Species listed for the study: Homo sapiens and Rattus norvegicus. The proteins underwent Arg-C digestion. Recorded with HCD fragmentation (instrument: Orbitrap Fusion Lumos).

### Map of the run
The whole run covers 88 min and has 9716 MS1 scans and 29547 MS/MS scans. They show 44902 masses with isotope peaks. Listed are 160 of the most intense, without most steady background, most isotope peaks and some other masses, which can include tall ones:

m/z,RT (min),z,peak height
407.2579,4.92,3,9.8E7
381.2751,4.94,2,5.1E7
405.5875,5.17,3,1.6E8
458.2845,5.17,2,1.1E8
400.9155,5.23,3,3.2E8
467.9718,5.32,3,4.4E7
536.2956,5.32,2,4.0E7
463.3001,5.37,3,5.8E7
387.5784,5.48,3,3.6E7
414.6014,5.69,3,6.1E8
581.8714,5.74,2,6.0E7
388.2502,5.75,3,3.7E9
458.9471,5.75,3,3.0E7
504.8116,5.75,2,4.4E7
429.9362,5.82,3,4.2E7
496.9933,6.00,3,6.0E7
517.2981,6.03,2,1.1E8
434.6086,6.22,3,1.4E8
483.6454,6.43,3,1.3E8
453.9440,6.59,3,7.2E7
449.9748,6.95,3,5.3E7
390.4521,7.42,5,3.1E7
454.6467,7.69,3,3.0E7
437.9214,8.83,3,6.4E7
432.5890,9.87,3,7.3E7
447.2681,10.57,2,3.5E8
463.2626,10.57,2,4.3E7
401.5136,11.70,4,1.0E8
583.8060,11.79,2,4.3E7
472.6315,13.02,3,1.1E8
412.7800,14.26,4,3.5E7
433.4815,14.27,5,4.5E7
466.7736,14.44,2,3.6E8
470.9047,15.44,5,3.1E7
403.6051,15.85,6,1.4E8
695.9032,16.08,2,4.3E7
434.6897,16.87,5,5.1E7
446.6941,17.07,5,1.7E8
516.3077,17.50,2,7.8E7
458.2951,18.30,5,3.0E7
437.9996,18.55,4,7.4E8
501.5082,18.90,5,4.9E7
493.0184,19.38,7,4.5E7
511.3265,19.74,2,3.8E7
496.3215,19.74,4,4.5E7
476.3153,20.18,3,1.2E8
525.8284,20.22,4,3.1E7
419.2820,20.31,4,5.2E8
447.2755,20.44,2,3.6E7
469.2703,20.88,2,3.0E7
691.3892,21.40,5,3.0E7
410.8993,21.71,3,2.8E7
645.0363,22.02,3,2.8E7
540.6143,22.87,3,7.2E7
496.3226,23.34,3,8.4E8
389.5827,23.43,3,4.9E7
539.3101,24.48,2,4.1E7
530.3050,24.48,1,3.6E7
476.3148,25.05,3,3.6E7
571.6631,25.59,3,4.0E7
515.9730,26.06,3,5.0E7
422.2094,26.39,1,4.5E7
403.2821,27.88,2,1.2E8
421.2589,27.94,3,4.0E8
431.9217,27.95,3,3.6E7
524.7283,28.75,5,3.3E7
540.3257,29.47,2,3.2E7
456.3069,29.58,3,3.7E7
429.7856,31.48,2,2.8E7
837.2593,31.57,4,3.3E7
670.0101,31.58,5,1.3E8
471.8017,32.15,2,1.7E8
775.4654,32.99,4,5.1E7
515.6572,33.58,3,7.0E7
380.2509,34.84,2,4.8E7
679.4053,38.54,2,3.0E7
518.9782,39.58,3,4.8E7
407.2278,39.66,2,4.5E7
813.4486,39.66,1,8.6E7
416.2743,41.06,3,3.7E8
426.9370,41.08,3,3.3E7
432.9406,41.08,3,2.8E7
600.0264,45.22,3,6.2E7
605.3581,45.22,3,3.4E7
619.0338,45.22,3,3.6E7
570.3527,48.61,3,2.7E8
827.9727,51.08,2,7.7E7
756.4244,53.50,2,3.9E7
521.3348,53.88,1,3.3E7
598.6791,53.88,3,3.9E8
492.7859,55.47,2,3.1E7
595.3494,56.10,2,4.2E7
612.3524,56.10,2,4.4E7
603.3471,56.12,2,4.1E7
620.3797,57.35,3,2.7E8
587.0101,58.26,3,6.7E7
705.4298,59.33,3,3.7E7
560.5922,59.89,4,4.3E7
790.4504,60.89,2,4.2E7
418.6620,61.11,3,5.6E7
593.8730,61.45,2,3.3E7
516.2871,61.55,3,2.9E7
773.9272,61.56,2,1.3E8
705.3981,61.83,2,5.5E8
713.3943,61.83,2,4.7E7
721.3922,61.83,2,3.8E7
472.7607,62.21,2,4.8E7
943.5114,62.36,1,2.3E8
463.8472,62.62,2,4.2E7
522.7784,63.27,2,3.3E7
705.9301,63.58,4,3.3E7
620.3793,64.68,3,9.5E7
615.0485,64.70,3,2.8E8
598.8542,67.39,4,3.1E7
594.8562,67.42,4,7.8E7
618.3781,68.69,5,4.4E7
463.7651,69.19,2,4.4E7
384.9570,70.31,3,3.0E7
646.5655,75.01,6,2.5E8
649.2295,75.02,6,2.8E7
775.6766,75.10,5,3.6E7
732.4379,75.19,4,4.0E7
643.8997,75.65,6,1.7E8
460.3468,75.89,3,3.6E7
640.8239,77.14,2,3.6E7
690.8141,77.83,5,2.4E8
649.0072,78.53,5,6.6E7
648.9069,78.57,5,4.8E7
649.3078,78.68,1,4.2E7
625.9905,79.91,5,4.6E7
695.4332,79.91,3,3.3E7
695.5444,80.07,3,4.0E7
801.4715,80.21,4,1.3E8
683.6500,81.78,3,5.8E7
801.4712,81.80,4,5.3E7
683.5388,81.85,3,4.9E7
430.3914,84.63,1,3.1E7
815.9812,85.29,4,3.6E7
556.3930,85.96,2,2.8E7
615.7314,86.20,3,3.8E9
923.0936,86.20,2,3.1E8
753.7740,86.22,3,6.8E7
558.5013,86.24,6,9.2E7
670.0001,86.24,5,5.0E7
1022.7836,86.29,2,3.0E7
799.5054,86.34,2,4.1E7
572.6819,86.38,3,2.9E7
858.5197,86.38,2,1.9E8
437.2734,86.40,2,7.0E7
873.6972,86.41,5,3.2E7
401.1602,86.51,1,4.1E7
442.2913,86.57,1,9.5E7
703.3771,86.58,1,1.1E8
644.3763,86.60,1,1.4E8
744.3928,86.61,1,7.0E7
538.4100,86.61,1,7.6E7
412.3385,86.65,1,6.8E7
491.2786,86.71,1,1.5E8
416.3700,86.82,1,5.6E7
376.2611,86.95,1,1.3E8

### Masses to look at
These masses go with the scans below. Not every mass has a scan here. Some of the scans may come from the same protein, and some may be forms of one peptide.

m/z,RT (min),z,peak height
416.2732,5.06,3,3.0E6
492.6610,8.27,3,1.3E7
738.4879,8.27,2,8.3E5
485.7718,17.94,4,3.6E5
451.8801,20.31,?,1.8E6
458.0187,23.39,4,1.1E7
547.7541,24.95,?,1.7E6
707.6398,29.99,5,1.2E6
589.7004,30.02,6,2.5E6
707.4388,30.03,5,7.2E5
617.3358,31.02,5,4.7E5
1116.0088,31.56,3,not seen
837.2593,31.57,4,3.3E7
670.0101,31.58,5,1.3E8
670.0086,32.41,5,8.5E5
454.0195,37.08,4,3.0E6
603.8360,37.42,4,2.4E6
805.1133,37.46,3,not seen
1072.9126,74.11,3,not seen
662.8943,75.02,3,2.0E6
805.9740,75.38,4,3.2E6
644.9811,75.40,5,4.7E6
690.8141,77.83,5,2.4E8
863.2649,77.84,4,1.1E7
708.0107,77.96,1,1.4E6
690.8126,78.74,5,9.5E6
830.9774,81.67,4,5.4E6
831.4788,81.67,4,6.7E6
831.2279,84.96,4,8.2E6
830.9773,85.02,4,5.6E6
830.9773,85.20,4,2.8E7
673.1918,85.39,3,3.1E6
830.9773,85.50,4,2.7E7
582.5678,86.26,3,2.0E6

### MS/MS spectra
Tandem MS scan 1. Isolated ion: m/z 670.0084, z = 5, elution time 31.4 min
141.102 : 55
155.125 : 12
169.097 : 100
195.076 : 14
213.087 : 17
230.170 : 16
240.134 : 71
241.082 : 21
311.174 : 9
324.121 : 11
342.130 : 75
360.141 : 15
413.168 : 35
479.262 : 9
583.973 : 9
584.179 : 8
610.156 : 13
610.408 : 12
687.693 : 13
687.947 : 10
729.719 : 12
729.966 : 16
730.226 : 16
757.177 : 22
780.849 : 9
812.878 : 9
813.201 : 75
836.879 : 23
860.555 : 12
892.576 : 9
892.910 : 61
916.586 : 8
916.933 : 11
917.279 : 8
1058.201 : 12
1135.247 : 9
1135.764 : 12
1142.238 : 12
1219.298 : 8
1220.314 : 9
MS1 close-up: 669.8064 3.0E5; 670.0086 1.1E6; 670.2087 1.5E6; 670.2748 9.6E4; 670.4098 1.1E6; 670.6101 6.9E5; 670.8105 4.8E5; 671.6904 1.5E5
Likeliest peptide: [Acetyl]-SETAPAAPAAPAPAEK[TMT6plex]TPVK[TMT6plex]K[TMT6plex]K[TMT6plex]AR
Confidence: 0.90
From: Histone H1.4 (H1-4, P10412, Homo sapiens)
Fragment ions:
169.097 AP internal
342.130 b3-H2O
813.201 y14+++
240.134 APA internal
892.910 y17+++
141.102 AP-CO internal
413.168 b4-H2O
836.879 y15+++
757.177 y12+++
241.082 b2-H2O
230.170 intact tag
360.141 b3
860.555 y16+++
311.174 APAA internal
1135.247 y12++
479.262 PAAPAA internal
780.849 y13+++
916.586 y18+++
1219.298 y14++

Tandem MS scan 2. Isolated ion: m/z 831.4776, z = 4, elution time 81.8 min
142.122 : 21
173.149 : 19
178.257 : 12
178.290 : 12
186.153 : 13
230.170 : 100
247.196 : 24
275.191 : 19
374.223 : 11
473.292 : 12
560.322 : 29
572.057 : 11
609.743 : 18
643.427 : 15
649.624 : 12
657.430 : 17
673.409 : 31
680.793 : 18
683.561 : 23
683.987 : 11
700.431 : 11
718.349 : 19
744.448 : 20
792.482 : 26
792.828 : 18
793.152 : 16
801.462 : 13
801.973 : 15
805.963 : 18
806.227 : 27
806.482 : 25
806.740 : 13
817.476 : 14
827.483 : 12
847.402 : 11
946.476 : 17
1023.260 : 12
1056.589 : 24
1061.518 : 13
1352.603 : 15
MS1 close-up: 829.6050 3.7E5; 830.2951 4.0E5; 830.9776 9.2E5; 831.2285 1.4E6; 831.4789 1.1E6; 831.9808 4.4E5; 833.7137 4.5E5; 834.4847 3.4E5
Likeliest peptide: [TMT6plex]-SGVSLAALK[TMT6plex]K[TMT6plex]ALAAAGYDVEK[Succinyl]NNSR at M+2
Confidence: 0.40
Competing matches: something unlisted, 0.60
From: Histone H1.4 (H1-4, P10412, Homo sapiens) (or a close relative), if the peptide is right
Fragment ions:
230.170 intact tag
673.409 b5
560.322 b4
792.482 b18+++
744.448 b6
718.349 y5
609.743 b12+++
946.476 y7
1352.603 y11
643.427 b9++
473.292 b3
847.402 y6
374.223 b2

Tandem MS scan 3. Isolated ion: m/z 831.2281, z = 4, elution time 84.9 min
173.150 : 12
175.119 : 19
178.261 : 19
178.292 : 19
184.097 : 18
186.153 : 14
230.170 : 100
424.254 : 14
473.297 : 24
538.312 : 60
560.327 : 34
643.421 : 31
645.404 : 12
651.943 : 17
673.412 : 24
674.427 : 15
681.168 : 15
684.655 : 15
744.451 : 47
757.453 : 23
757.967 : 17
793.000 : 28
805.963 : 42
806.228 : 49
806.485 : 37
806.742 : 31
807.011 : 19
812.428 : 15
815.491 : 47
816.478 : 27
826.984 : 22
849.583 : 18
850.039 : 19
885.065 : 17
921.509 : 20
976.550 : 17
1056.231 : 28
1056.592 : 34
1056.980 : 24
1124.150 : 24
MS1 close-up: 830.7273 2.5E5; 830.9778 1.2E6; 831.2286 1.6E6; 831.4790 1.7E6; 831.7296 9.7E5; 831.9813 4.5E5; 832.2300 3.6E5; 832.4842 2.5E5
Likeliest peptide: [TMT6plex]-SGVSLAALK[TMT6plex]K[Succinyl]ALAAAGYDVEK[TMT6plex]NNSR at M+1
Confidence: 0.90
From: Histone H1.4 (H1-4, P10412, Homo sapiens) (or a close relative)
Fragment ions:
230.170 intact tag
538.312 y7++
744.451 b6
815.491 b7
560.327 b4
643.421 b9++
793.000 b11++
673.412 b5
473.297 b3
175.119 y1
885.065 b13++
976.550 y6
812.428 y13++
424.254 y5++

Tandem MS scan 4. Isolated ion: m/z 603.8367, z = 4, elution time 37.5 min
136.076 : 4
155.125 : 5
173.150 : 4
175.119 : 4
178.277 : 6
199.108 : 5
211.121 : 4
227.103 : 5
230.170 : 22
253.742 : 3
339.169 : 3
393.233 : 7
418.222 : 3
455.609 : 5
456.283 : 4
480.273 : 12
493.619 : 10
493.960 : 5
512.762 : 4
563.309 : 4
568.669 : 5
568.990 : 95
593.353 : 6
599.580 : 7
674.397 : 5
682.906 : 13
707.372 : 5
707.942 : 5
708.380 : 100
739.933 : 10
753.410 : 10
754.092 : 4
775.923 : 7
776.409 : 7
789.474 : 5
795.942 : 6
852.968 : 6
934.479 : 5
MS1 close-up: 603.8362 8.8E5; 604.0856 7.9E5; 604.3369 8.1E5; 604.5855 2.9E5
Likeliest peptide: [+229.1629]-YSLDPENPTK[+229.1629]SCK[+229.1629]SR
Confidence: 0.90
From: Large ribosomal subunit protein uL22 (RPL17, P18621, Homo sapiens)
Fragment ions:
708.380 b4
568.990 y11+++
230.170 intact tag
682.906 y8++
480.273 b2
493.619 y9+++
739.933 y9++
393.233 b1
599.580 prec-NH3++++
593.353 b3
795.942 y10-NH3++
852.968 y11++
934.479 b6
227.103 PE internal
199.108 PT internal
674.397 y8-NH3++
455.609 y8+++
136.076 immonium Y
175.119 y1

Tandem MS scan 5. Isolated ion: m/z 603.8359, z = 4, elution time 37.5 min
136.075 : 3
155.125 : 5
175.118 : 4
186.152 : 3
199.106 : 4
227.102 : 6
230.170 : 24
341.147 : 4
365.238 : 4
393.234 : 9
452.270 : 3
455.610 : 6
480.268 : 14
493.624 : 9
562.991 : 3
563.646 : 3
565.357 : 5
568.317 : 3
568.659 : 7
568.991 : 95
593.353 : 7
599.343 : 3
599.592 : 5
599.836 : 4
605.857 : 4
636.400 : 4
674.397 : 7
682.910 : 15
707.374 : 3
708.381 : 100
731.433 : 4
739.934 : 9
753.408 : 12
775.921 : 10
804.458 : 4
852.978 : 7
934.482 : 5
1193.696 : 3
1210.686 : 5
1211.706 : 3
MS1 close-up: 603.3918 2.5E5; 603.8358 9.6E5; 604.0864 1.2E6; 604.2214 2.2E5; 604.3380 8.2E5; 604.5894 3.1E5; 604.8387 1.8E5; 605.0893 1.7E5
Same precursor as scan 4 and at about the same time. The peaks in common include that scan's b6, y1, y8++, y8+++, y9++, y9+++, y11++ and y11+++.
Likeliest peptide: [+229.1629]-YSLDPENPTK[+229.1629]SCK[+229.1629]SR
Confidence: 0.90
From: Large ribosomal subunit protein uL22 (RPL17, P18621, Homo sapiens)
Fragment ions:
708.381 b4
568.991 y11+++
230.170 intact tag
682.910 y8++
480.268 b2
493.624 y9+++
739.934 y9++
393.234 b1
593.353 b3
674.397 y8-NH3++
852.978 y11++
455.610 y8+++
227.102 PE internal
934.482 b6
599.592 prec-H2O++++ iso1
565.357 a3
804.458 y10++
341.147 PEN internal
199.106 PT internal
365.238 a1
175.118 y1
136.075 immonium Y
452.270 a2
599.343 prec-H2O++++

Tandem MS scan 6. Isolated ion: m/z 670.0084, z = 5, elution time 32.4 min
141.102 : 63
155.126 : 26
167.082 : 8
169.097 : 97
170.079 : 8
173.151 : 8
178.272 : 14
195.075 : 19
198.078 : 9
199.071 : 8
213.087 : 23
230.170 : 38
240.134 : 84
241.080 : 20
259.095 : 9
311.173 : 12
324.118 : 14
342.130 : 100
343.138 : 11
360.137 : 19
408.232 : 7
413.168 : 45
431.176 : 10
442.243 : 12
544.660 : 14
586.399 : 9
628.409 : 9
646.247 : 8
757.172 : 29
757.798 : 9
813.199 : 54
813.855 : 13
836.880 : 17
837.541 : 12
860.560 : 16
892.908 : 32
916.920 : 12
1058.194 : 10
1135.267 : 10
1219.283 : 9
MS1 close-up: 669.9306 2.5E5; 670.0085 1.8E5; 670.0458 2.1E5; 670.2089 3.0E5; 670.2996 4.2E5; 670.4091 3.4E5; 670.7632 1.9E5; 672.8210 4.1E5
Same precursor as scan 1. The peaks in common include scan 1's b3, y12++, y12+++, y14++, y14+++, y15+++, y16+++ and y17+++.
Likeliest peptide: [Acetyl]-SETAPAAPAAPAPAEK[TMT6plex]TPVK[TMT6plex]K[TMT6plex]K[TMT6plex]AR
Confidence: 0.90
From: Histone H1.4 (H1-4, P10412, Homo sapiens)
Fragment ions:
342.130 b3-H2O
240.134 APA internal
813.199 y14+++
413.168 b4-H2O
230.170 intact tag
892.908 y17+++
757.172 y12+++
241.080 b2-H2O
360.137 b3
836.880 y15+++
860.560 y16+++
311.173 APAA internal
431.176 b4
1135.267 y12++
1219.283 y14++
259.095 b2

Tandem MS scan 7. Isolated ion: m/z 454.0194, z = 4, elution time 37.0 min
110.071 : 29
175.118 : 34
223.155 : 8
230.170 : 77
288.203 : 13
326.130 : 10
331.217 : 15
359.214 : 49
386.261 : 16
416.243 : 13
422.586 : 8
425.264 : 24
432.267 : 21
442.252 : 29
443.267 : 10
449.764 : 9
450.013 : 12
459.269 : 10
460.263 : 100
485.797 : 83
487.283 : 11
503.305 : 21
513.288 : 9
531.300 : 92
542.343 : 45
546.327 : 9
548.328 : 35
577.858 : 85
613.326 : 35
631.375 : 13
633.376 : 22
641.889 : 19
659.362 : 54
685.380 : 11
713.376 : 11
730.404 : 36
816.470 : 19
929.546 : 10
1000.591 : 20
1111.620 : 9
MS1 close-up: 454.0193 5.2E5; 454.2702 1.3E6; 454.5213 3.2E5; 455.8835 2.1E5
Likeliest peptide: [TMT6plex]-ETAQAIK[TMT6plex]GMHIR
Confidence: 0.99
From: Large ribosomal subunit protein uL22 (RPL17, P18621, Homo sapiens)
Fragment ions:
460.263 b2
531.300 b3
577.858 y8++
485.797 y6++
230.170 intact tag
659.362 b4
359.214 b1
542.343 y7++
730.404 b5
613.326 y5
175.118 y1
442.252 b2-H2O
110.071 immonium H
425.264 y3
633.376 y9-NH3++
432.267 a2
503.305 a3
641.889 y9++
331.217 a1
288.203 y2
450.013 prec-NH3++++ iso1
713.376 b5-NH3
326.130 GMH internal
449.764 prec-NH3++++
546.327 K[TMT6plex]GM internal
513.288 b3-H2O

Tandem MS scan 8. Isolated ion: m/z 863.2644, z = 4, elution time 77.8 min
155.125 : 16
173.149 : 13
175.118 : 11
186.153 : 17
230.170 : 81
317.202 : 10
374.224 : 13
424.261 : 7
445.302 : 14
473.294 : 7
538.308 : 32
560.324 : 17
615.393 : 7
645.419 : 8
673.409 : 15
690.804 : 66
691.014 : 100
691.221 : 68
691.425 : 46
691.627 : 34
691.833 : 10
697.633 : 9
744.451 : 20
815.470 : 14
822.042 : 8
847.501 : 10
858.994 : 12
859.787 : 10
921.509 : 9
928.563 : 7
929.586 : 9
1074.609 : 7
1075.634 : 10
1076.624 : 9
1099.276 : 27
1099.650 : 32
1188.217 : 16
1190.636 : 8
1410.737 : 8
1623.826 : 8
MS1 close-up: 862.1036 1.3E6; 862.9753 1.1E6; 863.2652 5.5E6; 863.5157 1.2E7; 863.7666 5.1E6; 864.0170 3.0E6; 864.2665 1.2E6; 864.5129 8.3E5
Likeliest peptide: [TMT6plex]-SGVSLAALK[TMT6plex]K[TMT6plex]ALAAAGYDVEK[TMT6plex]NNSR
Confidence: 0.99
From: Histone H1.4 (H1-4, P10412, Homo sapiens) (or a close relative)
Fragment ions:
230.170 intact tag
538.308 y7++
744.451 b6
560.324 b4
1188.217 b18++
673.409 b5
815.470 b7
445.302 a3
374.224 b2
858.994 prec-NH3++++
175.118 y1
317.202 b1
847.501 y5
822.042 b10++
1410.737 y10
1623.826 y13
1190.636 y8
928.563 b8
1074.609 y16-NH3++
473.294 b3

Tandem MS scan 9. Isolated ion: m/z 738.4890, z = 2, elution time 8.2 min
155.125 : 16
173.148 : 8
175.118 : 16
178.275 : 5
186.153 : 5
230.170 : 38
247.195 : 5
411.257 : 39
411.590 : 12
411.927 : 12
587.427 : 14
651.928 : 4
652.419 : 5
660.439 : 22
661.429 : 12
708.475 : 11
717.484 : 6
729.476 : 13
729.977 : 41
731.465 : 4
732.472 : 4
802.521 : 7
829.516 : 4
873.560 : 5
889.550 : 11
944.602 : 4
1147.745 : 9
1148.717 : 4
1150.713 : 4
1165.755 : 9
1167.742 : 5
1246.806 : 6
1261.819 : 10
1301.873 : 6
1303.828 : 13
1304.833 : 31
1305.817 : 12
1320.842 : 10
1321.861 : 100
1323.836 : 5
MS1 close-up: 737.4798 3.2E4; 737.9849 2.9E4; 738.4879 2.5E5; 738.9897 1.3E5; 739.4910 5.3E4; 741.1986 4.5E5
Likeliest peptide: [TMT6plex]-K[TMT6plex]SAGAAK[TMT6plex]R
Confidence: 0.99
From: Histone H1.4 (H1-4, P10412, Homo sapiens)
Fragment ions:
729.977 prec-NH3++
230.170 intact tag
175.118 y1
587.427 b1
729.476 prec-H2O++
889.550 y7
802.521 b4
1301.873 b7
873.560 b5
944.602 b6
731.465 y5

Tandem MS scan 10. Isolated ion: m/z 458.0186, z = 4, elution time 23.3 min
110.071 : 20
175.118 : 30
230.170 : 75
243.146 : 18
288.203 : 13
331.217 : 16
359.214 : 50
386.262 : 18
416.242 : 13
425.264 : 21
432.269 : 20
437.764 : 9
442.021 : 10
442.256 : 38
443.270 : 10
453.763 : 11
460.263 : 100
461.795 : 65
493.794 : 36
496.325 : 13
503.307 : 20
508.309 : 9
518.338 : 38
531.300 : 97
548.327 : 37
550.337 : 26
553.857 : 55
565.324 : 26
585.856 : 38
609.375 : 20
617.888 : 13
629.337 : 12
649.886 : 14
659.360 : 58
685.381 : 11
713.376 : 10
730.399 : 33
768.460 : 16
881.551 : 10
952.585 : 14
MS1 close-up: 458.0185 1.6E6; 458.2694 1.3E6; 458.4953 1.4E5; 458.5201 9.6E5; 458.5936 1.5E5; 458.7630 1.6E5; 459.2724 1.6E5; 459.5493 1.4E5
Relative to scan 7, this peptide measures about 16.00 Da heavier. Shared peaks include scan 7's b1, b2, b3, b4, b5, y1, y2 and y3. Moved by the same mass, divided by the ion's charge: that scan's y6++ to 493.794, y7++ to 550.337, y8++ to 585.856, y9++ to 649.886.
Likeliest peptide: [TMT6plex]-ETAQAIK[TMT6plex]GM[Oxidation]HIR
Confidence: 0.99
From: Large ribosomal subunit protein uL22 (RPL17, P18621, Homo sapiens)
Fragment ions:
460.263 b2
531.300 b3
230.170 intact tag
461.795 y6-CH4SO++
659.360 b4
553.857 y8-CH4SO++
359.214 b1
585.856 y8++
518.338 y7-CH4SO++
442.256 b2-H2O
493.794 y6++
730.399 b5
175.118 y1
565.324 y5-CH4SO
550.337 y7++
425.264 y3
432.269 a2
110.071 immonium H
503.307 a3
331.217 a1
649.886 y9++
617.888 y9-CH4SO++
288.203 y2
453.763 prec-NH3++++
442.021 prec-CH4SO++++
713.376 b5-NH3

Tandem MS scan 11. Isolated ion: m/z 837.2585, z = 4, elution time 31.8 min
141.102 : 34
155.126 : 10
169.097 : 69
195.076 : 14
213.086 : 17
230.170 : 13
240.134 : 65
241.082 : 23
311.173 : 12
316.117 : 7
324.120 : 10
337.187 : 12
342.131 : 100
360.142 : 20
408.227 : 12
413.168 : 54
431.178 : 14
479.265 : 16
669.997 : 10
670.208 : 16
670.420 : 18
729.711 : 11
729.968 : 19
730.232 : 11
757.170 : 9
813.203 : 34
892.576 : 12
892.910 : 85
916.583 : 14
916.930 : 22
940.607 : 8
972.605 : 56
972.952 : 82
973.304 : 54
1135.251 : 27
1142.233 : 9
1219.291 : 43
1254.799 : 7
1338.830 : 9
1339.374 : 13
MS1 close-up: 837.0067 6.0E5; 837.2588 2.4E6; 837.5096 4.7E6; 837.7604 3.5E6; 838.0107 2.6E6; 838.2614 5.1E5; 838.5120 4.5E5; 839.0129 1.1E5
Same neutral mass as scan 1, at another charge and at about the same time. Recurring here: scan 1's b3, y12++, y12+++, y14++, y14+++, y17+++ and y18+++.
Likeliest peptide: [Acetyl]-SETAPAAPAAPAPAEK[TMT6plex]TPVK[TMT6plex]K[TMT6plex]K[TMT6plex]AR
Confidence: 0.90
From: Histone H1.4 (H1-4, P10412, Homo sapiens)
Fragment ions:
342.131 b3-H2O
892.910 y17+++
169.097 AP internal
240.134 APA internal
972.605 y20+++
413.168 b4-H2O
1219.291 y14++
813.203 y14+++
141.102 AP-CO internal
1135.251 y12++
241.082 b2-H2O
360.142 b3
479.265 PAAPAA internal
431.178 b4
916.583 y18+++
230.170 intact tag
408.227 PAAPA internal
311.173 APAA internal
337.187 PAAP internal
757.170 y12+++
1254.799 y15++

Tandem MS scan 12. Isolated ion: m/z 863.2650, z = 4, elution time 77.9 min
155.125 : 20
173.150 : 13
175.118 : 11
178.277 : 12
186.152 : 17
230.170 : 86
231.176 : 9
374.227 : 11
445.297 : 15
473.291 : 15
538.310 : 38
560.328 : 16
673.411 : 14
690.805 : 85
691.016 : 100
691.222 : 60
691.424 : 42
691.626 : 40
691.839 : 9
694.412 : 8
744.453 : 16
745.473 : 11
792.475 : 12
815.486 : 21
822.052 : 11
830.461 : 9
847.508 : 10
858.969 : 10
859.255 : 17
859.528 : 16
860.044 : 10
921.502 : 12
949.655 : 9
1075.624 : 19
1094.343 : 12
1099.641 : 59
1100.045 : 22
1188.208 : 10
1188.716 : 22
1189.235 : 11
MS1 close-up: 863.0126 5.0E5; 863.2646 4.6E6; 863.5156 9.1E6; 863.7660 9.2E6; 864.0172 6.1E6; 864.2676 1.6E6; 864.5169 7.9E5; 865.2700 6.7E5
The same precursor as scan 8 and at about the same time. Recurring here: that scan's b5, b6, b7, b10++, b18++, y1, y5 and y7++.
Likeliest peptide: [TMT6plex]-SGVSLAALK[TMT6plex]K[TMT6plex]ALAAAGYDVEK[TMT6plex]NNSR
Confidence: 0.90
From: Histone H1.4 (H1-4, P10412, Homo sapiens) (or a close relative)
Fragment ions:
230.170 intact tag
538.310 y7++
1188.716 b18++ iso1
815.486 b7
1075.624 y7
560.328 b4
744.453 b6
445.297 a3
473.291 b3
673.411 b5
792.475 b18+++
822.052 b10++
374.227 b2
175.118 y1
847.508 y5
1188.208 b18++
231.176 intact tag iso1
830.461 y5-NH3

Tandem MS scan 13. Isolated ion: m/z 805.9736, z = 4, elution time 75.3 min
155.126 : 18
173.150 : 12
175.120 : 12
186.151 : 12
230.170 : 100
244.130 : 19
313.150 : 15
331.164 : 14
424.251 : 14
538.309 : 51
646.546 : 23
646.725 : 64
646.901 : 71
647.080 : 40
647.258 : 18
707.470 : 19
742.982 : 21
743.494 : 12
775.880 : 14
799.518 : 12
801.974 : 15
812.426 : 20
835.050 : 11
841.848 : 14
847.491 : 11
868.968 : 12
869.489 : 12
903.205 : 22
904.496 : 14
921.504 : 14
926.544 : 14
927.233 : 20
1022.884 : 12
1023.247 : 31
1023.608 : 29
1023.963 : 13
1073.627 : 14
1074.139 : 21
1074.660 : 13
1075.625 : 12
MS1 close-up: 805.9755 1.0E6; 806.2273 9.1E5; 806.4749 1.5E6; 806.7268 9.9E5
Against scan 8, this peptide measures about 229.16 Da lighter. Shared peaks include scan 8's y1, y5 and y7++. Moved by the same mass, divided by the ion's charge: scan 8's b3 to 244.130, b4 to 331.164, b10++ to 707.470, b18++ to 1073.627.
Likeliest peptide: SGVSLAALK[TMT6plex]K[TMT6plex]ALAAAGYDVEK[TMT6plex]NNSR
Confidence: 0.90
From: Histone H1.4 (H1-4, P10412, Homo sapiens) (or a close relative)
Fragment ions:
230.170 intact tag
538.309 y7++
742.982 b11++
812.426 y13++
244.130 b3
707.470 b10++
313.150 b4-H2O
1073.627 b18++
424.251 y5++
904.496 y15++
331.164 b4
926.544 y20+++
868.968 y14++
1075.625 y7
799.518 b12++
175.120 y1
847.491 y5
835.050 b13++

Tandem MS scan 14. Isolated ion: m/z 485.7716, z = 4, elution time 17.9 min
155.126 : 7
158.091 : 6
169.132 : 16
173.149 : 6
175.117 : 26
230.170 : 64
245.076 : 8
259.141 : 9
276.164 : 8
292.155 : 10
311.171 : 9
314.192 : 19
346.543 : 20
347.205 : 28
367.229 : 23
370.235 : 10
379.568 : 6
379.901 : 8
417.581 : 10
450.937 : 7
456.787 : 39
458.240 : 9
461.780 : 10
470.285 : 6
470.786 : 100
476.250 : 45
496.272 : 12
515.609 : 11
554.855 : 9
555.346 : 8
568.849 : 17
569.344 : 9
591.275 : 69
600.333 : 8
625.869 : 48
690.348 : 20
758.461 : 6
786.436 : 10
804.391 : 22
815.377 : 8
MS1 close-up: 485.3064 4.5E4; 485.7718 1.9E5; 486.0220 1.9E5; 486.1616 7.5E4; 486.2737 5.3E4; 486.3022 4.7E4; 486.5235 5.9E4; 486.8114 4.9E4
Likeliest peptide: [TMT6plex]-HESK[TMT6plex]PVNVDEATR
Confidence: 0.99
From: Ribosomal biogenesis factor (RBIS, Q8N0T1, Homo sapiens)
Fragment ions:
470.786 b4++
591.275 y5
230.170 intact tag
625.869 b7++
476.250 y4
347.205 y3
175.117 y1
367.229 b1
804.391 y7
690.348 y6
346.543 b5+++
314.192 b4+++
568.849 b6++
496.272 b2
292.155 b3++
461.780 b4-H2O++
417.581 b7+++
458.240 y4-H2O
259.141 y2-NH3
311.171 PVN internal
276.164 y2
379.901 b6+++ iso1
245.076 DE internal
158.091 y1-NH3
379.568 b6+++

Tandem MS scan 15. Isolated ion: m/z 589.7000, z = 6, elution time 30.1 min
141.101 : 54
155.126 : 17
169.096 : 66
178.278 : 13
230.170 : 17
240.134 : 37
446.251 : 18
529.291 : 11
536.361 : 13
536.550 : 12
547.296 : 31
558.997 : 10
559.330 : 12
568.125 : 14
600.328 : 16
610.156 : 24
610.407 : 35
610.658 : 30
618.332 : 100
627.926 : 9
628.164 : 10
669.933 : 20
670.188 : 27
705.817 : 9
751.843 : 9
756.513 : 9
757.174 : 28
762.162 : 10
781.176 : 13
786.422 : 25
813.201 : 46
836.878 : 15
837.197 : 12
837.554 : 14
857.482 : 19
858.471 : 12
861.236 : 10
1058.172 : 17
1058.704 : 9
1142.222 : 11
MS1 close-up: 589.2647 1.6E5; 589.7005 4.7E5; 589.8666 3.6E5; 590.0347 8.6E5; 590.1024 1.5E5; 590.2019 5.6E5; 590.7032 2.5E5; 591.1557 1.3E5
Compared with scan 1, the neutral mass is about 187.15 Da heavier. The peaks in common include scan 1's y12+++, y14+++ and y15+++. Shifted by that mass: that scan's b3 to 547.296.
Likeliest peptide: [TMT6plex]-SETAPAAPAAPAPAEK[TMT6plex]TPVK[TMT6plex]K[TMT6plex]K[TMT6plex]AR
Confidence: 0.90
From: Histone H1.4 (H1-4, P10412, Homo sapiens)
Fragment ions:
618.332 b4
813.201 y14+++
240.134 APA internal
547.296 b3
757.174 y12+++
786.422 b6
446.251 b2
230.170 intact tag
600.328 b4-H2O
836.878 y15+++
529.291 b3-H2O

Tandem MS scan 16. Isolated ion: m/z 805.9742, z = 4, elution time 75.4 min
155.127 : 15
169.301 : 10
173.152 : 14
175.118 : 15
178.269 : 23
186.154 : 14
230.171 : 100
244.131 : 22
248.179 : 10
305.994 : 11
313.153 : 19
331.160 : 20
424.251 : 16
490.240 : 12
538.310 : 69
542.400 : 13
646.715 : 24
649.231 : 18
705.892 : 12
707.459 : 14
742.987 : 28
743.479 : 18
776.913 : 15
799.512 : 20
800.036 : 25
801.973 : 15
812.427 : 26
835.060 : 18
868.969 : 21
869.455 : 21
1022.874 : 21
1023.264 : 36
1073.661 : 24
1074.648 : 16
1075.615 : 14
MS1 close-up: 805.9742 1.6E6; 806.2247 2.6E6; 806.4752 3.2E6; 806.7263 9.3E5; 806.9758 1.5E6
The same precursor as scan 13 and at about the same time. The peaks in common include scan 13's b12++, b13++, y1, y5++, y7, y7++, y13++ and y14++.
Likeliest peptide: SGVSLAALK[TMT6plex]K[TMT6plex]ALAAAGYDVEK[TMT6plex]NNSR
Confidence: 0.90
From: Histone H1.4 (H1-4, P10412, Homo sapiens) (or a close relative)
Fragment ions:
230.171 intact tag
538.310 y7++
742.987 b11++
812.427 y13++
1073.661 b18++
244.131 b3
868.969 y14++
331.160 b4
799.512 b12++
313.153 b4-H2O
835.060 b13++
424.251 y5++
776.913 y12++
175.118 y1
1075.615 y7
707.459 b10++
490.240 y4

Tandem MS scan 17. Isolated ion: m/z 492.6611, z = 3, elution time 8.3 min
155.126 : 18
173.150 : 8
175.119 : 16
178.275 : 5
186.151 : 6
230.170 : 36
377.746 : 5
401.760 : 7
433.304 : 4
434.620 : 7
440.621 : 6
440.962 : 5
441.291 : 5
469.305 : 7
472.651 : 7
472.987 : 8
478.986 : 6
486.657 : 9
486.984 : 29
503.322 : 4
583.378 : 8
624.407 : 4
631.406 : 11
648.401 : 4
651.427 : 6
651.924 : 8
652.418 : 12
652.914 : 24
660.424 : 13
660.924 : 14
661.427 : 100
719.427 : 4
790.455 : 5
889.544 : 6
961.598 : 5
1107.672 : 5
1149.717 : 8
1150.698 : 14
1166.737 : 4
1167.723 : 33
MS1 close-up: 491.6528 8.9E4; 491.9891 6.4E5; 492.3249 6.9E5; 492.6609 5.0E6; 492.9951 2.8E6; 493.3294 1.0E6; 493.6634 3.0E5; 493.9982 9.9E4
Likeliest peptide: [TMT6plex]-K[TMT6plex]SAGAAK[TMT6plex]R
Confidence: 0.90
From: Histone H1.4 (H1-4, P10412, Homo sapiens)
Fragment ions:
230.170 intact tag
486.984 prec-NH3+++
175.119 y1
486.657 prec-H2O+++
651.924 b7++ iso1
401.760 b4++
889.544 y7
651.427 b7++

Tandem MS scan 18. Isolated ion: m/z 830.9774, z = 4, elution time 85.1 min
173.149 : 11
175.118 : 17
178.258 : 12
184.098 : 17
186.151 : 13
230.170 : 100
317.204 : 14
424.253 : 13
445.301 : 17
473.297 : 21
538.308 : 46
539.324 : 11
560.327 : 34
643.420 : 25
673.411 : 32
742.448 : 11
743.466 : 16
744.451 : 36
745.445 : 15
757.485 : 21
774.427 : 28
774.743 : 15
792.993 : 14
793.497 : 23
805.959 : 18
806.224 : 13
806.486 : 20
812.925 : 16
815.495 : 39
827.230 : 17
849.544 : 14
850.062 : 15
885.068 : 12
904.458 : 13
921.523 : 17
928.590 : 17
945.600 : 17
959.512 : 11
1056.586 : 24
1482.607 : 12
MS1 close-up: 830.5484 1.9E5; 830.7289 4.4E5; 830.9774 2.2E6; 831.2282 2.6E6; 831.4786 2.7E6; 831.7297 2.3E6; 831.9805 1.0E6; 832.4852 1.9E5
Relative to scan 16, this peptide measures about 100.01 Da heavier. Shared peaks include that scan's y1, y5++ and y7++. Moved by the same mass, divided by the ion's charge: that scan's b11++ to 792.993, b13++ to 885.068.
Likeliest peptide: [TMT6plex]-SGVSLAALK[TMT6plex]K[Succinyl]ALAAAGYDVEK[TMT6plex]NNSR
Confidence: 0.90
From: Histone H1.4 (H1-4, P10412, Homo sapiens) (or a close relative)
Fragment ions:
230.170 intact tag
538.308 y7++
815.495 b7
744.451 b6
560.327 b4
673.411 b5
643.420 b9++
793.497 b11++ iso1
757.485 b10++
473.297 b3
445.301 a3
175.118 y1
792.993 b11++
317.204 b1
849.544 b12++
424.253 y5++
885.068 b13++
959.512 y6-NH3

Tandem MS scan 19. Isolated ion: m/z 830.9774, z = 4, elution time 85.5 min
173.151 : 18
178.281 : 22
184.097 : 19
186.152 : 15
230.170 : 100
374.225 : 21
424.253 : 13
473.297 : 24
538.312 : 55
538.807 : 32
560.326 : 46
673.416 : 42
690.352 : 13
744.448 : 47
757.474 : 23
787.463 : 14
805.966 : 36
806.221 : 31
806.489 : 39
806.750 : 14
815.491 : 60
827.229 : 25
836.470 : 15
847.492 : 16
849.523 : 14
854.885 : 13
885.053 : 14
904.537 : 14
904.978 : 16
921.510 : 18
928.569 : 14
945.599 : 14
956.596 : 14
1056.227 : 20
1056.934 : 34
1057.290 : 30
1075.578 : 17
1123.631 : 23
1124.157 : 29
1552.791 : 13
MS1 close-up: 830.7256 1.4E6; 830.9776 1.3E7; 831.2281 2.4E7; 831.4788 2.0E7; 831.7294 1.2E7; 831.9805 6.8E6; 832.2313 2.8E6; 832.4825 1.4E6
Same precursor as scan 18 and at about the same time. A modification may sit on another residue here, which would move the fragments between the two sites. Shared peaks include scan 18's b4, b5, b6, b7, b10++, b13++, y5++ and y7++.
Likeliest peptide: [TMT6plex]-SGVSLAALK[Succinyl]K[TMT6plex]ALAAAGYDVEK[TMT6plex]NNSR
Confidence: 0.90
From: Histone H1.4 (H1-4, P10412, Homo sapiens) (or a close relative)
Fragment ions:
230.170 intact tag
815.491 b7
538.312 y7++
744.448 b6
560.326 b4
673.416 b5
473.297 b3
757.474 b10++
1123.631 b18++
374.225 b2
847.492 y5
849.523 b12++
885.053 b13++
928.569 b8
1552.791 y12
424.253 y5++

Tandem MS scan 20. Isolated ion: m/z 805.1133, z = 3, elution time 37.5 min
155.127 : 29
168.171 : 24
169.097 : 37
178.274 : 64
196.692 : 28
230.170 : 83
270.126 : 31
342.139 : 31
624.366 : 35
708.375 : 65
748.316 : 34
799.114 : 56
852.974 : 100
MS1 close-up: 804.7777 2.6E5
Likeliest peptide: [+229.1629]-YSLDPENPTK[+229.1629]SCK[+229.1629]SR at M+1
Confidence: 0.60
Competing matches: something unlisted, 0.40
From: Large ribosomal subunit protein uL22 (RPL17, P18621, Homo sapiens), if the peptide is right
Fragment ions:
852.974 y11++
230.170 intact tag
708.375 b4
799.114 prec-NH3+++

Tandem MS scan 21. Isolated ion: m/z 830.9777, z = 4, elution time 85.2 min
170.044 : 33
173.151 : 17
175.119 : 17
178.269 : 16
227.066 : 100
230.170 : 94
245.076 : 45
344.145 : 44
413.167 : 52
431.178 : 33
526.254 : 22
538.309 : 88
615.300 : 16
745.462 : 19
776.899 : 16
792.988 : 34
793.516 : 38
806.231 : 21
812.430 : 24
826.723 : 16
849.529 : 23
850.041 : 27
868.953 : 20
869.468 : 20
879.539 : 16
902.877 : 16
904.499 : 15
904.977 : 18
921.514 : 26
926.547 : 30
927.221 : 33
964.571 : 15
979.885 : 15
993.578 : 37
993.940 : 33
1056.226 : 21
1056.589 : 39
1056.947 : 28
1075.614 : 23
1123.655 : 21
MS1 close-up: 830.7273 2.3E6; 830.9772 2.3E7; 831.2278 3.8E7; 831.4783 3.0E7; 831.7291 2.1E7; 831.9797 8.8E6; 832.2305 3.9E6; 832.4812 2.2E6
Likeliest peptide: unidentified

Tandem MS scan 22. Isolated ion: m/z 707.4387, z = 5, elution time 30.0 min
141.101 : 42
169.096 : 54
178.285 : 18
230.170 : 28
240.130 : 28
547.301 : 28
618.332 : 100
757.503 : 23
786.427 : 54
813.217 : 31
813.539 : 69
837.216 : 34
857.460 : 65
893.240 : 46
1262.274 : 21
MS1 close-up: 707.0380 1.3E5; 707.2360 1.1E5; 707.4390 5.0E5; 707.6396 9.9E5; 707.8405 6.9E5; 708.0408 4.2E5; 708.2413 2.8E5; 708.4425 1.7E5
The same neutral mass as scan 15, in a different charge state and at about the same time. Recurring here: that scan's b3, b4 and b6.
Likeliest peptide: [TMT6plex]-SETAPAAPAAPAPAEK[TMT6plex]TPVK[TMT6plex]K[TMT6plex]K[TMT6plex]AR
Confidence: 0.60
Competing matches: something unlisted, 0.40
From: Histone H1.4 (H1-4, P10412, Homo sapiens), if the peptide is right
Fragment ions:
618.332 b4
857.460 b7
786.427 b6
547.301 b3
230.170 intact tag

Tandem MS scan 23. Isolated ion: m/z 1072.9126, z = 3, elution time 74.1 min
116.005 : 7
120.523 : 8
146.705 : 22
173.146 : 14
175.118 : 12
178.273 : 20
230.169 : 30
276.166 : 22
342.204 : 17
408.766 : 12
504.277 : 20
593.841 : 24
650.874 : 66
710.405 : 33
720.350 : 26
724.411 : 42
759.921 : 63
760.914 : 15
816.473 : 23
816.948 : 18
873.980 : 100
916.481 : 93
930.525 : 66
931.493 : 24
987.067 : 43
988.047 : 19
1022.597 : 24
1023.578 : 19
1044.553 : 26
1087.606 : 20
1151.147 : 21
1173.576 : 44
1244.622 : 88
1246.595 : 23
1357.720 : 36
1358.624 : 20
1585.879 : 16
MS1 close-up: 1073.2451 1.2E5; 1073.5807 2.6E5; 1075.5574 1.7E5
Likeliest peptide: [TMT6plex]-QK[TMT6plex]EVNENFAIDLIAEQPVSEVETR
Confidence: 0.99
From: NADH dehydrogenase [ubiquinone] iron-sulfur protein 6, mitochondrial (NDUFS6, O75380, Homo sapiens)
Fragment ions:
873.980 b11++
916.481 y8
1244.622 y11
650.874 b7++
930.525 b12++
759.921 b9++
1173.576 y10
987.067 b13++
724.411 b8++
1357.720 y12
1044.553 y9
720.350 y6
593.841 b6++
1022.597 b14++
816.473 b10++
276.166 y2
1151.147 b16++
504.277 y4
342.204 IDL internal
175.118 y1

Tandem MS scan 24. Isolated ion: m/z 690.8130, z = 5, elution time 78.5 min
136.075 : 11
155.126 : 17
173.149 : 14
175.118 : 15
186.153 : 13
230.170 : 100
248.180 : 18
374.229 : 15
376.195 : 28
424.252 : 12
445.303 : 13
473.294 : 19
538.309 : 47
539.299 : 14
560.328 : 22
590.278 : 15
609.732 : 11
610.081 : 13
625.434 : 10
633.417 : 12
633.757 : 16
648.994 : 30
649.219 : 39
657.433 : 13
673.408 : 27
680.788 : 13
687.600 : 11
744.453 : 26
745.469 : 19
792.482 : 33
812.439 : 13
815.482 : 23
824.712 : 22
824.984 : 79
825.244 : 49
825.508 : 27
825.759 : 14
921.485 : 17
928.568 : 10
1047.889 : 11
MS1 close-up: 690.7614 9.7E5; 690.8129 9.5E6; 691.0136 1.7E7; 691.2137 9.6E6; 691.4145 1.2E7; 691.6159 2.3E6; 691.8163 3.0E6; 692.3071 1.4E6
Same neutral mass as scan 8, in a different charge state. Shared peaks include that scan's b3, b4, b5, b6, b7, b8, y1 and y7++.
Likeliest peptide: [TMT6plex]-SGVSLAALK[TMT6plex]K[TMT6plex]ALAAAGYDVEK[TMT6plex]NNSR
Confidence: 0.99
From: Histone H1.4 (H1-4, P10412, Homo sapiens) (or a close relative)
Fragment ions:
230.170 intact tag
538.309 y7++
792.482 b18+++
376.195 y3
673.408 b5
825.508 b19+++
744.453 b6
815.482 b7
560.328 b4
473.294 b3
633.757 b13+++ iso1
175.118 y1
374.229 b2
445.303 a3
680.788 b15+++
424.252 y5++
633.417 b13+++
609.732 b12+++
136.075 immonium Y
928.568 b8

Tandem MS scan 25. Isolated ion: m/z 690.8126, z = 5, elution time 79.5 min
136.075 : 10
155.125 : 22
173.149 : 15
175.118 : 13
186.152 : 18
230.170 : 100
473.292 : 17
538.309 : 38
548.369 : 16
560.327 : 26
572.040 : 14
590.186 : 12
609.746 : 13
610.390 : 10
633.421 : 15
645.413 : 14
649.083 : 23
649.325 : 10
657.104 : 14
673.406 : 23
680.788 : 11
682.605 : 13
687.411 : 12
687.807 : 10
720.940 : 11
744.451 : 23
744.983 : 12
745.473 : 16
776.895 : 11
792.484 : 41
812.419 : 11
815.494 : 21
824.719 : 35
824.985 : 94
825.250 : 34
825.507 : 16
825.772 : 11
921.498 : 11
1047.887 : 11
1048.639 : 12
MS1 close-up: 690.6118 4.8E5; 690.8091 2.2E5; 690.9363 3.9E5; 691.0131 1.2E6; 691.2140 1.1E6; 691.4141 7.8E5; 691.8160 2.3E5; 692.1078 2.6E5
The same neutral mass as scan 8, at another charge, but 2 min later. Recurring here: scan 8's b3, b4, b5, b6, y1 and y7++.
Likeliest peptide: [TMT6plex]-SGVSLAALK[TMT6plex]K[TMT6plex]ALAAAGYDVEK[TMT6plex]NNSR
Confidence: 0.99
From: Histone H1.4 (H1-4, P10412, Homo sapiens) (or a close relative)
Fragment ions:
230.170 intact tag
792.484 b18+++
538.309 y7++
560.327 b4
744.451 b6
673.406 b5
815.494 b7
473.292 b3
825.507 b19+++
548.369 b10+++
633.421 b13+++
657.104 b14+++
572.040 b11+++
645.413 a5
175.118 y1
609.746 b12+++
687.411 prec-NH3^5
812.419 y13++
776.895 y12++
680.788 b15+++
136.075 immonium Y

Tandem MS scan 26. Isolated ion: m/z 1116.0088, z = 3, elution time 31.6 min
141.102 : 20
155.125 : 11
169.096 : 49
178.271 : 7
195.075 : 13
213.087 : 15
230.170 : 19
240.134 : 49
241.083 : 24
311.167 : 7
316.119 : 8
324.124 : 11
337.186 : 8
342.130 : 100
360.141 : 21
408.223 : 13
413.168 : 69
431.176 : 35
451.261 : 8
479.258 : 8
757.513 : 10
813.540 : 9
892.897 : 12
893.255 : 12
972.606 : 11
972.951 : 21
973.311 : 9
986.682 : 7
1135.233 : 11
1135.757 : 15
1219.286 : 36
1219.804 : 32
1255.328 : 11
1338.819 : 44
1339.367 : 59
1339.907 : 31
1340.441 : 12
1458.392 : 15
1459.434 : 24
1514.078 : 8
Same neutral mass as scan 11, in a different charge state and at about the same time. The peaks in common include that scan's b3, b4, y12++ and y14++.
Likeliest peptide: [Acetyl]-SETAPAAPAAPAPAEK[TMT6plex]TPVK[TMT6plex]K[TMT6plex]K[TMT6plex]AR
Confidence: 0.90
From: Histone H1.4 (H1-4, P10412, Homo sapiens)
Fragment ions:
342.130 b3-H2O
413.168 b4-H2O
240.134 APA internal
1219.286 y14++
431.176 b4
241.083 b2-H2O
360.141 b3
230.170 intact tag
1458.392 y20++
408.223 PAAPA internal
1135.233 y12++
1514.078 y7
337.186 PAAP internal
479.258 PAAPAA internal
986.682 y9++

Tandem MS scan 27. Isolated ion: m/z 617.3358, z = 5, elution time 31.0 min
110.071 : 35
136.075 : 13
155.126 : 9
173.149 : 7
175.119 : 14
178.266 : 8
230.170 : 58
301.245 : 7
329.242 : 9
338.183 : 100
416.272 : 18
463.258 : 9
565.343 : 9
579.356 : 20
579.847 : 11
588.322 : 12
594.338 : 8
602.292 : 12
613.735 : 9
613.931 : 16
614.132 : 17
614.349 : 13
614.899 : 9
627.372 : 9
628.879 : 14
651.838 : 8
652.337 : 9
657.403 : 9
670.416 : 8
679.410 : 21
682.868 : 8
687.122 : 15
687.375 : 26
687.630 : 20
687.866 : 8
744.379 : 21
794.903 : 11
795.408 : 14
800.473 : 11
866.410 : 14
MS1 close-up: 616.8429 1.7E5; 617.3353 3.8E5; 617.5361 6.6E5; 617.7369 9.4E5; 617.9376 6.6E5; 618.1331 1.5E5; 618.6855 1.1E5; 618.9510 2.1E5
Likeliest peptide: [TMT6plex]-VSPTGEK[TMT6plex]VTHTGQVYDDK[TMT6plex]DYR
Confidence: 0.99
From: NADH dehydrogenase [ubiquinone] iron-sulfur protein 6, mitochondrial (NDUFS6, O75380, Homo sapiens)
Fragment ions:
338.183 y2
230.170 intact tag
110.071 immonium H
744.379 y10++
679.410 b9++
579.356 b7++
416.272 b2
614.132 prec-NH3^5 iso1
613.931 prec-NH3^5
175.119 y1
628.879 b8++
795.408 y11++ iso1
136.075 immonium Y
602.292 y7++
588.322 DDK[TMT6plex] internal
794.903 y11++
463.258 y5++
613.735 prec-H2O^5
652.337 y8++ iso1
329.242 b1
627.372 b14+++
651.838 y8++
594.338 b13+++
670.416 b9-H2O++
301.245 a1

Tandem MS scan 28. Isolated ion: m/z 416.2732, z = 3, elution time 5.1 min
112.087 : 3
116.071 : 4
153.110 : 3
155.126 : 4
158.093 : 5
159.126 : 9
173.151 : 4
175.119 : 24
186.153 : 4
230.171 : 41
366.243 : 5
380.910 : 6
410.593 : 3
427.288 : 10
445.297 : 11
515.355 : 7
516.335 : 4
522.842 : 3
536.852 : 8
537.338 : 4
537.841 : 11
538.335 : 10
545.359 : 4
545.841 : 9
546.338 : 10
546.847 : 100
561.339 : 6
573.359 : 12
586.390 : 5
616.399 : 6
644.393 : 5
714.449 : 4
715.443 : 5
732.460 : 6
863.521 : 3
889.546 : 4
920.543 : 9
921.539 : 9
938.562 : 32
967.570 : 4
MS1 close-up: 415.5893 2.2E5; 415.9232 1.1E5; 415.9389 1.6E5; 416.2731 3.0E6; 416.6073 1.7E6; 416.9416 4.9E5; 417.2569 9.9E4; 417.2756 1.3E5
Against scan 17, this peptide measures about 229.16 Da lighter. Recurring here: that scan's y1 and y7. Shifted by that mass, divided by the ion's charge: that scan's b7++ to 536.852.
Likeliest peptide: [TMT6plex]-KSAGAAK[TMT6plex]R
Confidence: 0.80
Competing matches: K[TMT6plex]SAGAAK[TMT6plex]R, 0.15
The peaks do not settle the modification site.
From: Histone H1.4 (H1-4, P10412, Homo sapiens)
Fragment ions, assuming the first:
230.171 intact tag
175.119 y1
573.359 b4
445.297 b2
427.288 b2-H2O
536.852 b7++
515.355 y2-NH3
616.399 a5
366.243 y5++
586.390 y3-NH3
158.093 y1-NH3
644.393 b5
715.443 b6
516.335 b3
889.546 y7
714.449 y5-NH3
112.087 immonium R-NH3
410.593 prec-NH3+++

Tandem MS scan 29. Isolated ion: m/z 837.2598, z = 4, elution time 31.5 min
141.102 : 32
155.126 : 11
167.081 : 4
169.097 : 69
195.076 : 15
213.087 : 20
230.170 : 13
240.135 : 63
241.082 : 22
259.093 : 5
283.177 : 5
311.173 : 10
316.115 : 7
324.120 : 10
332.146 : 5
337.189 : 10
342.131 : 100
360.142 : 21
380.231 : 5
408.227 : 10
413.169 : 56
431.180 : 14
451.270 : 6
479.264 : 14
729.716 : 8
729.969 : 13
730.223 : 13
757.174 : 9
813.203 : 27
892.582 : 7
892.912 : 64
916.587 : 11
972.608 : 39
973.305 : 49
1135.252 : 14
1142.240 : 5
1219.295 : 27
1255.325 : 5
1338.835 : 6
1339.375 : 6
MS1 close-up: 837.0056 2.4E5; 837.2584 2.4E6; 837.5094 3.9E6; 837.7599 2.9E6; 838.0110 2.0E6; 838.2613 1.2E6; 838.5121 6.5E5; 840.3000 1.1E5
Same neutral mass as scan 1, in a different charge state and at about the same time. The peaks in common include scan 1's b3, y12++, y12+++, y14++, y14+++, y17+++ and y18+++.
Likeliest peptide: [Acetyl]-SETAPAAPAAPAPAEK[TMT6plex]TPVK[TMT6plex]K[TMT6plex]K[TMT6plex]AR
Confidence: 0.90
From: Histone H1.4 (H1-4, P10412, Homo sapiens)
Fragment ions:
342.131 b3-H2O
169.097 AP internal
892.912 y17+++
240.135 APA internal
413.169 b4-H2O
972.608 y20+++
141.102 AP-CO internal
813.203 y14+++
1219.295 y14++
241.082 b2-H2O
360.142 b3
1135.252 y12++
431.180 b4
479.264 PAAPAA internal
230.170 intact tag
916.587 y18+++
408.227 PAAPA internal
311.173 APAA internal
337.189 PAAP internal
757.174 y12+++
259.093 b2
332.146 a3

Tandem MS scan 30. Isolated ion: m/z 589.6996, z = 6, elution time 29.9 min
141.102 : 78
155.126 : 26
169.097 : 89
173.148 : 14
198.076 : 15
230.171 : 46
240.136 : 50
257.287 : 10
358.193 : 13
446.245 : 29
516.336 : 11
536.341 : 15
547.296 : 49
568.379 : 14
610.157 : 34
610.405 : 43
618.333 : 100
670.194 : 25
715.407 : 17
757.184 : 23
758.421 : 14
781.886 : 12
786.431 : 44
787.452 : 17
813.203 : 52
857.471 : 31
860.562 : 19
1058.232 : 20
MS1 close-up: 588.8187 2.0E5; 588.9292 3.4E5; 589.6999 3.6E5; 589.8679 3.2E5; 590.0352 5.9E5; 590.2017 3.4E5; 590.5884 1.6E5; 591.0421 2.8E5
The same precursor as scan 15 and at about the same time. Shared peaks include that scan's b2, b3, b4, b6 and y14+++.
Likeliest peptide: [TMT6plex]-SETAPAAPAAPAPAEK[TMT6plex]TPVK[TMT6plex]K[TMT6plex]K[TMT6plex]AR
Confidence: 0.90
From: Histone H1.4 (H1-4, P10412, Homo sapiens)
Fragment ions:
618.333 b4
813.203 y14+++
240.136 APA internal
547.296 b3
230.171 intact tag
786.431 b6
857.471 b7
446.245 b2
860.562 y16+++

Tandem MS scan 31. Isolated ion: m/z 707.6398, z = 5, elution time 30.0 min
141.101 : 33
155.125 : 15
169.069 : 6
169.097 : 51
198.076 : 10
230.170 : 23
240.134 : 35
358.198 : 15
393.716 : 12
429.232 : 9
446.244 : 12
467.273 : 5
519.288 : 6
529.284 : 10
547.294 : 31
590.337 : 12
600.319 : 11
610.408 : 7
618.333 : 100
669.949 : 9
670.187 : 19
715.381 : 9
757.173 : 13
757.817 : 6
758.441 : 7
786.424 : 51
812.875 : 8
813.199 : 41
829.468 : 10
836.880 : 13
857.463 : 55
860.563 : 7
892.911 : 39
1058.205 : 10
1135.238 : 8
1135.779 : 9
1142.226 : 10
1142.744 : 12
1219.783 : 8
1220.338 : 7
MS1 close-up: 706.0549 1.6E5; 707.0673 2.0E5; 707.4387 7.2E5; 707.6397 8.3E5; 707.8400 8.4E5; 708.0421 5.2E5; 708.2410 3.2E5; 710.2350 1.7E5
Likeliest peptide: [TMT6plex]-SETAPAAPAAPAPAEK[TMT6plex]TPVK[TMT6plex]K[TMT6plex]K[TMT6plex]AR at M+1
Confidence: 0.90
From: Histone H1.4 (H1-4, P10412, Homo sapiens)
Fragment ions:
618.333 b4
857.463 b7
169.097 AP internal
786.424 b6
813.199 y14+++
892.911 y17+++
240.134 APA internal
141.101 AP-CO internal
547.294 b3
230.170 intact tag
757.173 y12+++
836.880 y15+++
446.244 b2
590.337 a4
600.319 b4-H2O
529.284 b3-H2O
829.468 a7
715.381 b5
1135.238 y12++
860.563 y16+++

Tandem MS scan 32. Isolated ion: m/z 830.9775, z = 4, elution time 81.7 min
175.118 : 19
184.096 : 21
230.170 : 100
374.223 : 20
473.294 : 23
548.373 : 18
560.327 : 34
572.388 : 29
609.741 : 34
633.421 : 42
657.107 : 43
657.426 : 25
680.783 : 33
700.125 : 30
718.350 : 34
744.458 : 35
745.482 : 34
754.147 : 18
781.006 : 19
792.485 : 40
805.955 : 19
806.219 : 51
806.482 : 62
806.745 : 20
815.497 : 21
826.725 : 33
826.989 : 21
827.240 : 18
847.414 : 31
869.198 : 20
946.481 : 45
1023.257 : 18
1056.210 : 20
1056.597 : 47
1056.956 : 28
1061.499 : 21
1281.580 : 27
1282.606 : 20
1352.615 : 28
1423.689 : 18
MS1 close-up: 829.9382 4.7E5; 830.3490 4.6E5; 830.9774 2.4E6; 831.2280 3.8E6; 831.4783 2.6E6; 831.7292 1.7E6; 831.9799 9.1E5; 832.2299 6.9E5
The same precursor as scan 18, but 3 min earlier. A modification may sit on another residue here, which would move the fragments between the two sites. The peaks in common include that scan's b3, b4, b6, b7 and y1.
Likeliest peptide: [TMT6plex]-SGVSLAALK[TMT6plex]K[TMT6plex]ALAAAGYDVEK[Succinyl]NNSR
Confidence: 0.75
Competing matches: something unlisted, 0.25
From: Histone H1.4 (H1-4, P10412, Homo sapiens) (or a close relative), if the peptide is right
Fragment ions:
230.170 intact tag
946.481 y7
657.107 b14+++
633.421 b13+++
792.485 b18+++
744.458 b6
609.741 b12+++
560.327 b4
718.350 y5
826.725 prec-NH3++++
680.783 b15+++
1352.615 y11
1281.580 y10
473.294 b3
815.497 b7
1061.499 y8
374.223 b2
175.118 y1
754.147 b17+++
548.373 b10+++

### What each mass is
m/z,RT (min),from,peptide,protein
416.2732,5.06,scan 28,[TMT6plex]-KSAGAAK[TMT6plex]R (site uncertain),H1-4
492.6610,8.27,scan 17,[TMT6plex]-K[TMT6plex]SAGAAK[TMT6plex]R,H1-4
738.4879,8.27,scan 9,[TMT6plex]-K[TMT6plex]SAGAAK[TMT6plex]R,H1-4
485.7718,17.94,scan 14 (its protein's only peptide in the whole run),[TMT6plex]-HESK[TMT6plex]PVNVDEATR,RBIS (rests on one peptide)
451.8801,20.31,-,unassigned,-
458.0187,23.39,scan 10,[TMT6plex]-ETAQAIK[TMT6plex]GM[Oxidation]HIR,RPL17
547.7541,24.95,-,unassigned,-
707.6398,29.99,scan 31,[TMT6plex]-SETAPAAPAAPAPAEK[TMT6plex]TPVK[TMT6plex]K[TMT6plex]K[TMT6plex]AR at M+1,H1-4
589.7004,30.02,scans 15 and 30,[TMT6plex]-SETAPAAPAAPAPAEK[TMT6plex]TPVK[TMT6plex]K[TMT6plex]K[TMT6plex]AR,H1-4
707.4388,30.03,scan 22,[TMT6plex]-SETAPAAPAAPAPAEK[TMT6plex]TPVK[TMT6plex]K[TMT6plex]K[TMT6plex]AR (uncertain),"H1-4, if the peptide is right"
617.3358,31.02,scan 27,[TMT6plex]-VSPTGEK[TMT6plex]VTHTGQVYDDK[TMT6plex]DYR,NDUFS6
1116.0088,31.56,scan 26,[Acetyl]-SETAPAAPAAPAPAEK[TMT6plex]TPVK[TMT6plex]K[TMT6plex]K[TMT6plex]AR,H1-4
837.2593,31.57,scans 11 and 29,[Acetyl]-SETAPAAPAAPAPAEK[TMT6plex]TPVK[TMT6plex]K[TMT6plex]K[TMT6plex]AR,H1-4
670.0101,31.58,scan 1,[Acetyl]-SETAPAAPAAPAPAEK[TMT6plex]TPVK[TMT6plex]K[TMT6plex]K[TMT6plex]AR,H1-4
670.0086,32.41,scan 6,[Acetyl]-SETAPAAPAAPAPAEK[TMT6plex]TPVK[TMT6plex]K[TMT6plex]K[TMT6plex]AR,H1-4
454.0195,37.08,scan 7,[TMT6plex]-ETAQAIK[TMT6plex]GMHIR,RPL17
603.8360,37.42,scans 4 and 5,[+229.1629]-YSLDPENPTK[+229.1629]SCK[+229.1629]SR,RPL17
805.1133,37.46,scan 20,[+229.1629]-YSLDPENPTK[+229.1629]SCK[+229.1629]SR at M+1 (uncertain),"RPL17, if the peptide is right"
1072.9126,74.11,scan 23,[TMT6plex]-QK[TMT6plex]EVNENFAIDLIAEQPVSEVETR,NDUFS6
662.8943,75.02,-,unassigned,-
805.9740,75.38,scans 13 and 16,SGVSLAALK[TMT6plex]K[TMT6plex]ALAAAGYDVEK[TMT6plex]NNSR,H1-4 (or a close relative)
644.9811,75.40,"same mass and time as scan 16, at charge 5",SGVSLAALK[TMT6plex]K[TMT6plex]ALAAAGYDVEK[TMT6plex]NNSR,H1-4 (or a close relative)
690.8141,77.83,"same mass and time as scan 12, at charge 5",[TMT6plex]-SGVSLAALK[TMT6plex]K[TMT6plex]ALAAAGYDVEK[TMT6plex]NNSR,H1-4 (or a close relative)
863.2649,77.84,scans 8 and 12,[TMT6plex]-SGVSLAALK[TMT6plex]K[TMT6plex]ALAAAGYDVEK[TMT6plex]NNSR,H1-4 (or a close relative)
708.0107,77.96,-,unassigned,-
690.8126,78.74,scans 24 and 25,[TMT6plex]-SGVSLAALK[TMT6plex]K[TMT6plex]ALAAAGYDVEK[TMT6plex]NNSR,H1-4 (or a close relative)
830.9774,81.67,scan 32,[TMT6plex]-SGVSLAALK[TMT6plex]K[TMT6plex]ALAAAGYDVEK[Succinyl]NNSR (uncertain),"H1-4 (or a close relative), if the peptide is right"
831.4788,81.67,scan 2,[TMT6plex]-SGVSLAALK[TMT6plex]K[TMT6plex]ALAAAGYDVEK[Succinyl]NNSR at M+2 (only a guess),"H1-4 (or a close relative), if the peptide is right"
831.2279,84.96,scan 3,[TMT6plex]-SGVSLAALK[TMT6plex]K[Succinyl]ALAAAGYDVEK[TMT6plex]NNSR at M+1,H1-4 (or a close relative)
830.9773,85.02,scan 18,[TMT6plex]-SGVSLAALK[TMT6plex]K[Succinyl]ALAAAGYDVEK[TMT6plex]NNSR,H1-4 (or a close relative)
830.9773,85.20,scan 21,unassigned,-
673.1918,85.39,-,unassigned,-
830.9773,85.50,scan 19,[TMT6plex]-SGVSLAALK[Succinyl]K[TMT6plex]ALAAAGYDVEK[TMT6plex]NNSR,H1-4 (or a close relative)
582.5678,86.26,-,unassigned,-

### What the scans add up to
- Scans 1, 3, 6, 8, 9, 11, 12, 13, 15, 16, 17, 18, 19, 24, 25, 26, 28, 29, 30 and 31: 3 peptides of Histone H1.4 (H1-4, P10412, Homo sapiens). These scans cover residues 2-33 and 55-79 of its 219 residues. 1 of the peptides could also come from a close relative. Scans 2, 22 and 32 may belong here too.
- Scans 4, 5, 7 and 10: 2 peptides of Large ribosomal subunit protein uL22 (RPL17, P18621, Homo sapiens). These scans cover residues 4-18 and 31-42 of its 184 residues. Scan 20 may belong here too.
- Scans 23 and 27: 2 peptides of NADH dehydrogenase [ubiquinone] iron-sulfur protein 6, mitochondrial (NDUFS6, O75380, Homo sapiens). These scans cover residues 32-52 and 60-83 of its 124 residues.